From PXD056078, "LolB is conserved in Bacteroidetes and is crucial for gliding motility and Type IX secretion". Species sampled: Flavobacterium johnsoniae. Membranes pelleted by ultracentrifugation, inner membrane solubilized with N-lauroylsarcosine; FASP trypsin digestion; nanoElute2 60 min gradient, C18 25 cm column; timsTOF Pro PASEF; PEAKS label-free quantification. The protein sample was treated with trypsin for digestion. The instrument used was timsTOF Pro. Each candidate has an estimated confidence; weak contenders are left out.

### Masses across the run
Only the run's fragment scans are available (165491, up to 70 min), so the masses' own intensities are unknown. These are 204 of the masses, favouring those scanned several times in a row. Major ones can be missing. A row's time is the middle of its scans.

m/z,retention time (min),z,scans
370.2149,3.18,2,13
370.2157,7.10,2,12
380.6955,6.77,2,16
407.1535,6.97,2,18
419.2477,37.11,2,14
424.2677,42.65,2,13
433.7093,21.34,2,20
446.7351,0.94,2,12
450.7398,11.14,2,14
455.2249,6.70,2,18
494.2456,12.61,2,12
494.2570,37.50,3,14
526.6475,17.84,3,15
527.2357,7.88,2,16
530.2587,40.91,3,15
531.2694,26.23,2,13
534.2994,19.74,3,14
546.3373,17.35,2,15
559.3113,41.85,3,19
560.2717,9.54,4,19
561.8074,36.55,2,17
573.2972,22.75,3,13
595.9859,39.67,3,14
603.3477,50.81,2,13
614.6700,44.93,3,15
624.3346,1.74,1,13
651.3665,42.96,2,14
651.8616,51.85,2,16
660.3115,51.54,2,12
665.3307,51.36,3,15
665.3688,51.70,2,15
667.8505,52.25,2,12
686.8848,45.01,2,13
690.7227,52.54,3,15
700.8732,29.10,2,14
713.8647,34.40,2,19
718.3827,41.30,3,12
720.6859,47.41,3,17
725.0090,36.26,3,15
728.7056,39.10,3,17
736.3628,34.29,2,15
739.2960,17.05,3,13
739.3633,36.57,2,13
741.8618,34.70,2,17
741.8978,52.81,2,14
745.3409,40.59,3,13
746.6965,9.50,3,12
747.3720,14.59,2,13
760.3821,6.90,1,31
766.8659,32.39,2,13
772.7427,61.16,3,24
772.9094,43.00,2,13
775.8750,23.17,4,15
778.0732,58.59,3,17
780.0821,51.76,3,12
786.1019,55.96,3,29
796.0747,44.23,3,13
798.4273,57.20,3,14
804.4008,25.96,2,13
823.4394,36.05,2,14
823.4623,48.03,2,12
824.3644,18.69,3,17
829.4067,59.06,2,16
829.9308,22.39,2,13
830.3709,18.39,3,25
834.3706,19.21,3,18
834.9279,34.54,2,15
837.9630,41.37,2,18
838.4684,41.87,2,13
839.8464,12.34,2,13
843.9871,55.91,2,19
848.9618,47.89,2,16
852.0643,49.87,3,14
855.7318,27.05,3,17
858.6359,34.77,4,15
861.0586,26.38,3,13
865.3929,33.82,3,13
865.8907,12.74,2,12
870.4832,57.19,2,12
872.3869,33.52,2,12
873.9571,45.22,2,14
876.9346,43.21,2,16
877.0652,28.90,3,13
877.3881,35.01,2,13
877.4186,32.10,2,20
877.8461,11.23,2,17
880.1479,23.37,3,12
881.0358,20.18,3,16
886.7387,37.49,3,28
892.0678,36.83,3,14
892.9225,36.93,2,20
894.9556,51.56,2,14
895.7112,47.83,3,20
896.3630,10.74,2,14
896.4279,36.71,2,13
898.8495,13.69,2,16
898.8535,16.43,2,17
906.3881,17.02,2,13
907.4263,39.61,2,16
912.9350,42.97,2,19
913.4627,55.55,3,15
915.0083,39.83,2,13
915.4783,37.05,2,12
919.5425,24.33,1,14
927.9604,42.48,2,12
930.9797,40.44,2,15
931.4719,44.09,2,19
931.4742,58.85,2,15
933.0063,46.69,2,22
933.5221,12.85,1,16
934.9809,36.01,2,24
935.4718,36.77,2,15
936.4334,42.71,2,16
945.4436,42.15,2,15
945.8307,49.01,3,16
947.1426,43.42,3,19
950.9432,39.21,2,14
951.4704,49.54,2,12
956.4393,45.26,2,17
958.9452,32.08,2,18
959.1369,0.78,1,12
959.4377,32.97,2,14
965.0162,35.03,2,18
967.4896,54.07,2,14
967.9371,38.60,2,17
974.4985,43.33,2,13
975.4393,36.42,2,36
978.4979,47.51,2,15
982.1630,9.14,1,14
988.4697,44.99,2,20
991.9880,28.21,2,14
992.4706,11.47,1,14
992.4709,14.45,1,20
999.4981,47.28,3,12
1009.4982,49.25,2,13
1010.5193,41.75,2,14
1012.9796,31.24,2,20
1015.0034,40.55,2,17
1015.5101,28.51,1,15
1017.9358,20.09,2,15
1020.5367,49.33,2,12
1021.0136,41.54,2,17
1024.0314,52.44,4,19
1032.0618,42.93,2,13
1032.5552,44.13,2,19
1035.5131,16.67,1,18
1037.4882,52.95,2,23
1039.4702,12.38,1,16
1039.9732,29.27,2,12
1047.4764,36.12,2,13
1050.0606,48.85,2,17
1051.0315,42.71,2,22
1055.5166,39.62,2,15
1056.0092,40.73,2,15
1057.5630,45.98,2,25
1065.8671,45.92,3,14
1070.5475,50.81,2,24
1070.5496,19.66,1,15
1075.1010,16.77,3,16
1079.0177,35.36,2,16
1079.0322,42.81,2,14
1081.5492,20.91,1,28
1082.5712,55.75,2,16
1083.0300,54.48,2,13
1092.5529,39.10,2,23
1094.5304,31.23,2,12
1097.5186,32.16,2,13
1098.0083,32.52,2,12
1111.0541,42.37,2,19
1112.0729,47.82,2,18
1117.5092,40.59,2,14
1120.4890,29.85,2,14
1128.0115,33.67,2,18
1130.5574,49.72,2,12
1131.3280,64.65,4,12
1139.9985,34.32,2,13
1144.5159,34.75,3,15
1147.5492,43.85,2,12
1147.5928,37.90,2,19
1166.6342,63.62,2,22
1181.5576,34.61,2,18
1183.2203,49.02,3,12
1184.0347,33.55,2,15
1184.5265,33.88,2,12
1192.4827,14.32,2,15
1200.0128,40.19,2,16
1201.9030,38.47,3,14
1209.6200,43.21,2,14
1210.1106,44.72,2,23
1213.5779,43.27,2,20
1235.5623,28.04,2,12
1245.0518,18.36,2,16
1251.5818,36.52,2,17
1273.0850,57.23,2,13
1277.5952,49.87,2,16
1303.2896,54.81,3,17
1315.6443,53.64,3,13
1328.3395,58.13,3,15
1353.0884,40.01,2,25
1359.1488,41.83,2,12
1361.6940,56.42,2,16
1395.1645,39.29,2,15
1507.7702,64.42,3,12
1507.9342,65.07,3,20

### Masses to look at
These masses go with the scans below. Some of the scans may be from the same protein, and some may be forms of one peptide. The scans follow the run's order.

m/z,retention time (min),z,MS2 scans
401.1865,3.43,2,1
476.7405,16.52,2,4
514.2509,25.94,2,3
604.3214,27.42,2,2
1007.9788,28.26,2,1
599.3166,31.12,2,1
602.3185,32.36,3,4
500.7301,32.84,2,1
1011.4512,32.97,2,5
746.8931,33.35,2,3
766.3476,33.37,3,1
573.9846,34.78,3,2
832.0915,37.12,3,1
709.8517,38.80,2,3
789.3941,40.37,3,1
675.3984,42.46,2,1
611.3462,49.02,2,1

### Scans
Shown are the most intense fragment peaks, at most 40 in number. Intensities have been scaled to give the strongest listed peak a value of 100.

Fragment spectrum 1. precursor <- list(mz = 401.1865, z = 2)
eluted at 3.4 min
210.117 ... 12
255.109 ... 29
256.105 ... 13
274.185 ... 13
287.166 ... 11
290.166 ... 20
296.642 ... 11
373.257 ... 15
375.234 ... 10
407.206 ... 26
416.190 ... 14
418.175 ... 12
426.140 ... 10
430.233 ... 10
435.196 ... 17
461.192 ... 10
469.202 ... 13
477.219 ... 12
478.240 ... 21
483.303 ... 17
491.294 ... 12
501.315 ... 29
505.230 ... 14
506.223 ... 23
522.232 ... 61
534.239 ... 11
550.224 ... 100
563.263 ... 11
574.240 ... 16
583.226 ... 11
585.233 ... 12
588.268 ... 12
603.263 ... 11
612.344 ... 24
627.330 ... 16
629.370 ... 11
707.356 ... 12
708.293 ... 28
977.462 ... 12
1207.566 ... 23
What each peak is: -
Shortlist: unidentified

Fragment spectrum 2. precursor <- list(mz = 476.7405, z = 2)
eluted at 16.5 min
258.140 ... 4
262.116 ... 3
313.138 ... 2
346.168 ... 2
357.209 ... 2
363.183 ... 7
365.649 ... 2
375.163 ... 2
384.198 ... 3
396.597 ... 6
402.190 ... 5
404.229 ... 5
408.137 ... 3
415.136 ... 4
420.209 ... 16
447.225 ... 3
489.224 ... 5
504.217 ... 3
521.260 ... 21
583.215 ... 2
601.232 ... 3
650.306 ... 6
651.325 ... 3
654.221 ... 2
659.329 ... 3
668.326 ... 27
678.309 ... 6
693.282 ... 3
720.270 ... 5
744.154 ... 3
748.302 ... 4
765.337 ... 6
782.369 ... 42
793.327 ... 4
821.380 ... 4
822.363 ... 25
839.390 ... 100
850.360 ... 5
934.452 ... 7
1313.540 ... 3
What each peak is:
y4+: 420.209
y5+: 521.260
y6+: 668.326
y7-NH3+: 765.337
y7+: 782.369
y8-H2O+: 821.380
y8-NH3+: 822.363
y8+: 839.390
Shortlist:
- IGNFTGSEK (confidence 0.99)

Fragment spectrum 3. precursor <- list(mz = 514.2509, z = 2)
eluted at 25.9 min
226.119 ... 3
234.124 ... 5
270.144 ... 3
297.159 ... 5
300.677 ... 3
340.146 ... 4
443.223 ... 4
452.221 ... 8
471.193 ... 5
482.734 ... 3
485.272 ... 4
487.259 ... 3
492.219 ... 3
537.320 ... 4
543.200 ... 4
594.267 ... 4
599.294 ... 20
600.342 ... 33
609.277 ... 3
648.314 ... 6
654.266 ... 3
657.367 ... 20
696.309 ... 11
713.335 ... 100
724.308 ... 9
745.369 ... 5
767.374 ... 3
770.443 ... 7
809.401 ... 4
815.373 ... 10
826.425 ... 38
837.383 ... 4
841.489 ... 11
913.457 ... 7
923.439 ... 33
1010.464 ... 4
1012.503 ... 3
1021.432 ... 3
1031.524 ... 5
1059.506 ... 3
What each peak is:
b3-H2O+: 297.159
y3+: 452.221
y4+: 599.294
y5-NH3+: 696.309
y5+: 713.335
y6-NH3+: 809.401
y6+: 826.425
y7+: 913.457
Shortlist:
- NSINFNYR (confidence 0.99)

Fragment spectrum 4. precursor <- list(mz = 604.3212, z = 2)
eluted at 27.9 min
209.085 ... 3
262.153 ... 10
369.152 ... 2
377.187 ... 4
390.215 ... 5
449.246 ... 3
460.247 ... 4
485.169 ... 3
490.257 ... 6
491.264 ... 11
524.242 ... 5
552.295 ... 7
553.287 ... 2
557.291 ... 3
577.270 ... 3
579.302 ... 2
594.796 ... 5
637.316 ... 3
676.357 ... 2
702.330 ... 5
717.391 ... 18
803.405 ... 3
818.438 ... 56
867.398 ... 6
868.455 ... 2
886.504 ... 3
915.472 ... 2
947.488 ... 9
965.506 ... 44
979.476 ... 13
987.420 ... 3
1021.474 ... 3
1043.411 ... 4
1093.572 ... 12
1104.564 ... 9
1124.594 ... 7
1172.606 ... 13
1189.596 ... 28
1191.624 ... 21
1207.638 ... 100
What each peak is:
y2+: 262.153
b3+: 390.215
y4+: 490.257
b4+: 491.264
y6+: 717.391
y7+: 818.438
y8-H2O+: 947.488
y8+: 965.506
Shortlist:
- NKFTLNLDSR (confidence 0.99)

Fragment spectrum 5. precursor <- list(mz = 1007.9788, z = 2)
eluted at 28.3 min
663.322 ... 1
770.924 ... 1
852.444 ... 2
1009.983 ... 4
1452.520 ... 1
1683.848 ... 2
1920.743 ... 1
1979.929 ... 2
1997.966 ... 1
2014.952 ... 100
What each peak is:
y5-H2O+: 663.322
precursor+: 2014.952
Shortlist:
- TRNESTGNNVNFELEYK (confidence 0.60)

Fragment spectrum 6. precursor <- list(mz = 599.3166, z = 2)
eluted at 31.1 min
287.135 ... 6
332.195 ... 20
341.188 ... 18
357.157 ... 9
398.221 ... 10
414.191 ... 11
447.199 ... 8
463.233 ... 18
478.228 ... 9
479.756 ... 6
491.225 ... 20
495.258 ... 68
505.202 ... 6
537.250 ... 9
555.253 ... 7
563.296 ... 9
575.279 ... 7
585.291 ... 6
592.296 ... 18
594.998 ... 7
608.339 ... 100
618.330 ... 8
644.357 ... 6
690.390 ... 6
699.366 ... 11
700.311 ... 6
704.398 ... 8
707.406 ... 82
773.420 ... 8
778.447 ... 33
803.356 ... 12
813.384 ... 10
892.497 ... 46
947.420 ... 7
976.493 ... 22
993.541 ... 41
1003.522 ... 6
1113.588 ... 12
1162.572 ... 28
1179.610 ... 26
What each peak is:
internal TNA: 287.135
y3+: 332.195
a5+: 463.233
y4-NH3+: 478.228
b5+: 491.225
y4+: 495.258
y5+: 608.339
y6-NH3+: 690.390
y6+: 707.406
y7+: 778.447
y8+: 892.497
y9-NH3+: 976.493
y9+: 993.541
Shortlist:
- GFTNAVLYNAK (confidence 0.99)

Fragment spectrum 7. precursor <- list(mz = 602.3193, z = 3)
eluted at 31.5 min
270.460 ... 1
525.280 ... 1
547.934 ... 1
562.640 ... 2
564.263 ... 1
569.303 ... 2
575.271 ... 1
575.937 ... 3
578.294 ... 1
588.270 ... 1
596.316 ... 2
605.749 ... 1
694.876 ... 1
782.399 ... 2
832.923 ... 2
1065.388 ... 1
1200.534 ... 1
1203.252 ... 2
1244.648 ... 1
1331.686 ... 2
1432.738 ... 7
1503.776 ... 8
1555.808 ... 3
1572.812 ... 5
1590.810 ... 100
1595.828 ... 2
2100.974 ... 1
What each peak is:
precursor-H2O+++: 596.316
y10+: 1244.648
y11+: 1331.686
y12+: 1432.738
y13+: 1503.776
y14-H2O+: 1572.812
y14+: 1590.810
Shortlist:
- TISATSIRDEENTVLR (confidence 0.90)

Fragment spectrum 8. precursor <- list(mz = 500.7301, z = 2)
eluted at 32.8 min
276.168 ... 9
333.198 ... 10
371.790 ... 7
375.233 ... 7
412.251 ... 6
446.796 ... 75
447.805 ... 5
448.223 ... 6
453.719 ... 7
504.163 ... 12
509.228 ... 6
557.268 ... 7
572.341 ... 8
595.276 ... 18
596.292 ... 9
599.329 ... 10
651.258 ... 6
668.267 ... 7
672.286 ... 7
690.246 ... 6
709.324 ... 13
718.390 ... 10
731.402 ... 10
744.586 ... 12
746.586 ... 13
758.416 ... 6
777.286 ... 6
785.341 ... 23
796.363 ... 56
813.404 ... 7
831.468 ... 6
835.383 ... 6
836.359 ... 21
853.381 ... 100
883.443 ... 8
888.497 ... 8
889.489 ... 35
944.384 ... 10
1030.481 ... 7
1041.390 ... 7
What each peak is:
y2+: 333.198
y3+: 448.223
y4+: 595.276
b6+: 668.267
y5+: 709.324
y6+: 796.363
y7-H2O+: 835.383
y7-NH3+: 836.359
y7+: 853.381
Shortlist:
- FGSNFDWK (confidence 0.99)
Probable second peptide in the scan: LGIQAFQPK (2+, m/z 501.29): y6+ 718.390, b7+ 758.416, y7+ 831.468, y8+ 888.497

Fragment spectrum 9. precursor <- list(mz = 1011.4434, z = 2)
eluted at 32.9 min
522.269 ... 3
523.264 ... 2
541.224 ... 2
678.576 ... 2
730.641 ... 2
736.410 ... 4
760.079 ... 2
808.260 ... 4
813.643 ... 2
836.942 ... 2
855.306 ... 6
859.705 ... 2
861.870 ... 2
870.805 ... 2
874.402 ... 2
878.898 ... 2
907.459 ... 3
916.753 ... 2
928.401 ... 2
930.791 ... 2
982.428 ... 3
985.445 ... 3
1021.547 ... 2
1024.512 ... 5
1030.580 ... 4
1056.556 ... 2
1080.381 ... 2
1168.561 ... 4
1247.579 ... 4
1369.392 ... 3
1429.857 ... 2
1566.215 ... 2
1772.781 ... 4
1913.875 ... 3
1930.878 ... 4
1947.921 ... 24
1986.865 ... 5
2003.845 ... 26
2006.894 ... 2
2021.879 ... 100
What each peak is:
y4+: 522.269
y6+: 736.410
y8+: 907.459
y10+: 1168.561
precursor+: 2021.879
Shortlist:
- SYSEGDNTNFGNTINFNK (confidence 0.60)

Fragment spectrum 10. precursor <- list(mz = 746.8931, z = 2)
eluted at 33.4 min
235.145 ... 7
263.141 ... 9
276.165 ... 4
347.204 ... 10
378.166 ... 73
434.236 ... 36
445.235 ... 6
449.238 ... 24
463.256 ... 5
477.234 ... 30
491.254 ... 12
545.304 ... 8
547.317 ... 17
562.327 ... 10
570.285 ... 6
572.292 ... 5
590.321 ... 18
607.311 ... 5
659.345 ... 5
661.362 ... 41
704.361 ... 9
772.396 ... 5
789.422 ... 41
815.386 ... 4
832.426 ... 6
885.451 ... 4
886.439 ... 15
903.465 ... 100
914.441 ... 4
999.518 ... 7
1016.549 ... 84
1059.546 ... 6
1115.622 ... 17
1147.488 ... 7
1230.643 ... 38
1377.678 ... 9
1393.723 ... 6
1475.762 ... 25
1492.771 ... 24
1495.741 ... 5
What each peak is:
a2+: 235.145
b2+: 263.141
y2+: 276.165
y3+: 347.204
b3+: 378.166
y4+: 434.236
a4+: 449.238
b4+: 477.234
internal YDVL: 491.254
y5+: 547.317
a5+: 562.327
b5+: 590.321
y11-NH3++: 607.311
y6+: 661.362
b6+: 704.361
y7-NH3+: 772.396
y7+: 789.422
b7-NH3+: 815.386
b7+: 832.426
y8-H2O+: 885.451
y8-NH3+: 886.439
y8+: 903.465
y9-NH3+: 999.518
y9+: 1016.549
b9+: 1059.546
y10+: 1115.622
y11+: 1230.643
precursor+: 1492.771
Shortlist:
- VYDVLNQNLSATR (confidence 0.99)

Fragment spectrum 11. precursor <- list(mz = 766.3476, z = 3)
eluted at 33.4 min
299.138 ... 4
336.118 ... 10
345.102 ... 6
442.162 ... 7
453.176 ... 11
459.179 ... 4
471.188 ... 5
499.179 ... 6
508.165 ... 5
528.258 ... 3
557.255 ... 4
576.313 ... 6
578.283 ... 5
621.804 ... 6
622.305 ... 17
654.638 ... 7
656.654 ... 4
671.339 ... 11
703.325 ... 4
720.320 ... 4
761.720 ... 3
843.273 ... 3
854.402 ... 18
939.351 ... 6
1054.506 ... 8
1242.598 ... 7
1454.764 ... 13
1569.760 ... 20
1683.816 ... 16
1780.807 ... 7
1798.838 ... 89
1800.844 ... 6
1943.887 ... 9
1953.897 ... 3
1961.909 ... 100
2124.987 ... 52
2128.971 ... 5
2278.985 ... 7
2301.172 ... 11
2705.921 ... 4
What each peak is:
b3+: 336.118
internal DND: 345.102
internal DYY: 442.162
a4+: 471.188
b4+: 499.179
internal YDND: 508.165
y5+: 576.313
y10++: 578.283
y11++: 621.804
y17+++: 654.638
y12++: 671.339
b7+: 843.273
y7+: 854.402
b8-NH3+: 939.351
y9+: 1054.506
y11+: 1242.598
y13+: 1454.764
y14+: 1569.760
y15+: 1683.816
y16-H2O+: 1780.807
y16+: 1798.838
y17-H2O+: 1943.887
y17+: 1961.909
y18+: 2124.987
Shortlist:
- GDYYDNDIVSTSIYDESGKR (confidence 0.99)

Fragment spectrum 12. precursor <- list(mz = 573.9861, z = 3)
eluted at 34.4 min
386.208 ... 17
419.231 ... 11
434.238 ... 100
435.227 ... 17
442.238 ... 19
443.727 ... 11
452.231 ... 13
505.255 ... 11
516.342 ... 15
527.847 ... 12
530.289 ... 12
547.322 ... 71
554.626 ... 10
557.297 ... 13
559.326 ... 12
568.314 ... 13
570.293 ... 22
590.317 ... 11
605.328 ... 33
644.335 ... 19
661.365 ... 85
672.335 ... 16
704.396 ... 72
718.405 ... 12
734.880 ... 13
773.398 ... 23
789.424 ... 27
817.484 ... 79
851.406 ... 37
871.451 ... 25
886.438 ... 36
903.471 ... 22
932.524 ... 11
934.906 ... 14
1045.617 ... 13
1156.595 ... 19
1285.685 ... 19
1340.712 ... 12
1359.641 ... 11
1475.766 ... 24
Relative to scan 10, this peptide measures about 227.16 Da heavier. Recurring here: that scan's y4+, y5+, y6+, y7+ and y8+. Moved by the same mass: that scan's b3+ to 605.328 (b5+ here), b4+ to 704.396 (b6+ here), b5+ to 817.484 (b7+ here).
What each peak is:
y7-H2O++: 386.208
y4+: 434.238
y8-NH3++: 443.727
y8++: 452.231
b9++: 530.289
y5+: 547.322
precursor-NH3+++: 568.314
b5+: 605.328
y6-NH3+: 644.335
y6+: 661.365
b6+: 704.396
y7+: 789.424
b7+: 817.484
y8-NH3+: 886.438
y8+: 903.471
b10-NH3+: 1156.595
y13-NH3+: 1475.766
Shortlist:
- VKVYDVLNQNLSATR (confidence 0.99)

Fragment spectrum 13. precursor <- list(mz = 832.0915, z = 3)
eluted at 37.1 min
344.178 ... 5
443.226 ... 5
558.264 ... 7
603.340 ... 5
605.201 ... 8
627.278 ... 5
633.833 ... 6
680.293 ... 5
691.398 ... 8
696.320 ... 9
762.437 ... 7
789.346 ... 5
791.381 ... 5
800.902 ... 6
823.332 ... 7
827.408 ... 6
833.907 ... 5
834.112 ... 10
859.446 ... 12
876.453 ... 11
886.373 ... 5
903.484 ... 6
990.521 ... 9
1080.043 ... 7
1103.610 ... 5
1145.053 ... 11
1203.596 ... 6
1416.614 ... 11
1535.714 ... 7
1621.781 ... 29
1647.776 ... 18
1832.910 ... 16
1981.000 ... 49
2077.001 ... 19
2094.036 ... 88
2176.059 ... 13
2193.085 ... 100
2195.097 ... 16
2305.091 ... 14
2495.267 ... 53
What each peak is:
b10++: 558.264
y11++: 633.833
y6+: 691.398
b12++: 696.320
y7+: 762.437
b14-H2O++: 800.902
y15++: 859.446
y9+: 990.521
y10+: 1103.610
y16+: 1832.910
y18-NH3+: 2077.001
y18+: 2094.036
y19-NH3+: 2176.059
y19+: 2193.085
Shortlist:
- TSIVNFDNHSLYLNNATDLSKK (confidence 0.90)

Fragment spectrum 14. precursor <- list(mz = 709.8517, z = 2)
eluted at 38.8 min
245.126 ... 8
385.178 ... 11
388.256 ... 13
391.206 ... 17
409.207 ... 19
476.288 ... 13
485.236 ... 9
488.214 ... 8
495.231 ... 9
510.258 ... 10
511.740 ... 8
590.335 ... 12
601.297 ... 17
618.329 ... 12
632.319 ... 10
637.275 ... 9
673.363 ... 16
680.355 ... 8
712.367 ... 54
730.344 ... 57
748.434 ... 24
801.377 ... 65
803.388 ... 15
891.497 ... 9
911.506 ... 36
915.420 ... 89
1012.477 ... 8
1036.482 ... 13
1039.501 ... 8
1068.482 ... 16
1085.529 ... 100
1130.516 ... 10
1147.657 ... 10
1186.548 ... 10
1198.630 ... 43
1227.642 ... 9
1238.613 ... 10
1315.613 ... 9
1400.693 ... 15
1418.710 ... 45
What each peak is:
y3+: 409.207
y4+: 510.258
a6+: 590.335
b6-NH3+: 601.297
b6+: 618.329
y6+: 730.344
y7+: 801.377
y8+: 915.420
y10-NH3+: 1068.482
y10+: 1085.529
y11+: 1198.630
y12-NH3+: 1238.613
Shortlist:
- YGLGLNAGYTFDK (confidence 0.99)

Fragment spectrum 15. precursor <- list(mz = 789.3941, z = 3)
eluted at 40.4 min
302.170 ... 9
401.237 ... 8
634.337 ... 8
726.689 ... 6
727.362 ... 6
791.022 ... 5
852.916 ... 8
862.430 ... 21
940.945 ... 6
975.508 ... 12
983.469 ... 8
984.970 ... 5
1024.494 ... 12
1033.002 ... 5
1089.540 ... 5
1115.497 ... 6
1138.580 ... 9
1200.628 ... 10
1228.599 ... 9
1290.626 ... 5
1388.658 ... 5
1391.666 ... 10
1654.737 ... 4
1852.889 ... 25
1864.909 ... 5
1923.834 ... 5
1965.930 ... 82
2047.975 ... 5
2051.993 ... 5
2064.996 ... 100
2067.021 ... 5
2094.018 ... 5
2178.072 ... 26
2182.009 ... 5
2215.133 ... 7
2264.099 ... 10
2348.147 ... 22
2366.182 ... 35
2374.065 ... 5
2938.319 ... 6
Against scan 13, the neutral mass is about 128.09 Da lighter. Moved by the same mass: scan 13's y7+ to 634.337 (y6+ here), y9+ to 862.430 (y8+ here), y10+ to 975.508 (y9+ here), y18+ to 1965.930 (y17+ here), y19+ to 2064.996 (y18+ here).
What each peak is:
b3+: 302.170
b4+: 401.237
y6+: 634.337
y15++: 852.916
y8+: 862.430
y9+: 975.508
y17++: 983.469
y18-NH3++: 1024.494
y18++: 1033.002
y19++: 1089.540
b10+: 1115.497
y10+: 1138.580
b11+: 1228.599
b12+: 1391.666
y17+: 1965.930
y18-NH3+: 2047.975
y18+: 2064.996
y19+: 2178.072
Shortlist:
- TSIVNFDNHSLYLNNATDLSK (confidence 0.90)

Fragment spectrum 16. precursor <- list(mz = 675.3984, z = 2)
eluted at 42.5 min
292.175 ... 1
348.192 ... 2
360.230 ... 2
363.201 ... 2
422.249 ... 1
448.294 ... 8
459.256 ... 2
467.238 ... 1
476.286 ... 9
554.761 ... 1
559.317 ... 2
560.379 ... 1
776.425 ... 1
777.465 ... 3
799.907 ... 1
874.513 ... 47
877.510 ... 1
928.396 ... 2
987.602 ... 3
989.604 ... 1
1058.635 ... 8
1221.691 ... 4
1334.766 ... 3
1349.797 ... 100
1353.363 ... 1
What each peak is:
internal YAL: 348.192
b3+: 363.201
a4+: 448.294
b4-NH3+: 459.256
b4+: 476.286
y7+: 777.465
y8+: 874.513
y9+: 987.602
y10+: 1058.635
y11+: 1221.691
precursor+: 1349.797
Shortlist:
- KYALPFATAVLR (confidence 0.90)

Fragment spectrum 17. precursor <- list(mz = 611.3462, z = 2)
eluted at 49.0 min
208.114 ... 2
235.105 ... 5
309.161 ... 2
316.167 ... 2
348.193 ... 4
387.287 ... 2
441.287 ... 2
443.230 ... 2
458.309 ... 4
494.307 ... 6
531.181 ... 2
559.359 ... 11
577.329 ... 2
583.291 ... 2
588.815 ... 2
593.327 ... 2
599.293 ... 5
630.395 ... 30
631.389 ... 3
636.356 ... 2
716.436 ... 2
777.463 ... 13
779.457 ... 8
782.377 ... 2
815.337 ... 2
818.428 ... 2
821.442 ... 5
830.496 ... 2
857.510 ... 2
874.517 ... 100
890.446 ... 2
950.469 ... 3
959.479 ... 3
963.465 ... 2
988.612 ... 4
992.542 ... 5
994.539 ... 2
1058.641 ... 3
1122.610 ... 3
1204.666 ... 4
Relative to scan 16, this peptide measures about 128.10 Da lighter. Recurring here: scan 16's y7+, y8+ and y10+.
What each peak is:
b2+: 235.105
internal PFA: 316.167
b3+: 348.193
y4-NH3+: 441.287
y4+: 458.309
y9++: 494.307
y5+: 559.359
y6+: 630.395
y7+: 777.463
y8+: 874.517
y10+: 1058.641
Shortlist:
- YALPFATAVLR (confidence 0.90)

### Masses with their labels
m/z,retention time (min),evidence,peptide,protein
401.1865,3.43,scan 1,unassigned,-
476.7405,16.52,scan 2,IGNFTGSEK,"Outer membrane receptor proteins, mostly Fe transport (A0A1M5UEQ7)"
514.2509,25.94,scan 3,NSINFNYR,"Outer membrane receptor proteins, mostly Fe transport (A0A1M5UEQ7)"
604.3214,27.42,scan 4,NKFTLNLDSR,"Outer membrane receptor proteins, mostly Fe transport (A0A1M5UEQ7)"
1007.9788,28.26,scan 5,TRNESTGNNVNFELEYK (uncertain),"Outer membrane receptor proteins, mostly Fe transport (A0A1M5UEQ7), if the peptide is right"
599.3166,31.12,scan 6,GFTNAVLYNAK,"Outer membrane receptor proteins, mostly Fe transport (A0A1M5UEQ7)"
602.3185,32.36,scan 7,TISATSIRDEENTVLR,"Outer membrane receptor proteins, mostly Fe transport (A0A1M5UEQ7)"
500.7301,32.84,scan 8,FGSNFDWK,"Outer membrane receptor proteins, mostly Fe transport (A0A1M5UEQ7)"
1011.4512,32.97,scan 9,SYSEGDNTNFGNTINFNK (uncertain),"Outer membrane receptor proteins, mostly Fe transport (A0A1M5UEQ7), if the peptide is right"
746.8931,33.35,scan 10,VYDVLNQNLSATR,"Outer membrane receptor proteins, mostly Fe transport (A0A1M5UEQ7)"
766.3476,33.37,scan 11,GDYYDNDIVSTSIYDESGKR,"Outer membrane receptor proteins, mostly Fe transport (A0A1M5UEQ7)"
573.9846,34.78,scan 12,VKVYDVLNQNLSATR,"Outer membrane receptor proteins, mostly Fe transport (A0A1M5UEQ7)"
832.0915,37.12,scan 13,TSIVNFDNHSLYLNNATDLSKK,"Outer membrane receptor proteins, mostly Fe transport (A0A1M5UEQ7)"
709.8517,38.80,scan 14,YGLGLNAGYTFDK,"Outer membrane receptor proteins, mostly Fe transport (A0A1M5UEQ7)"
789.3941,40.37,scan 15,TSIVNFDNHSLYLNNATDLSK,"Outer membrane receptor proteins, mostly Fe transport (A0A1M5UEQ7)"
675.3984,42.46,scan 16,KYALPFATAVLR,"Outer membrane receptor proteins, mostly Fe transport (A0A1M5UEQ7)"
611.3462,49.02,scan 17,YALPFATAVLR,"Outer membrane receptor proteins, mostly Fe transport (A0A1M5UEQ7)"

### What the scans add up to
- Scans 2, 3, 4, 6, 7, 8, 10, 11, 12, 13, 14, 15, 16 and 17: 14 peptides of Outer membrane receptor proteins, mostly Fe transport (SAMN05444388_113112, A0A1M5UEQ7). These scans cover residues 518-525, 572-614, 664-671, 687-706, 738-761, 863-893 and 904-912 of its 920 residues. Scans 5 and 9 may belong here too.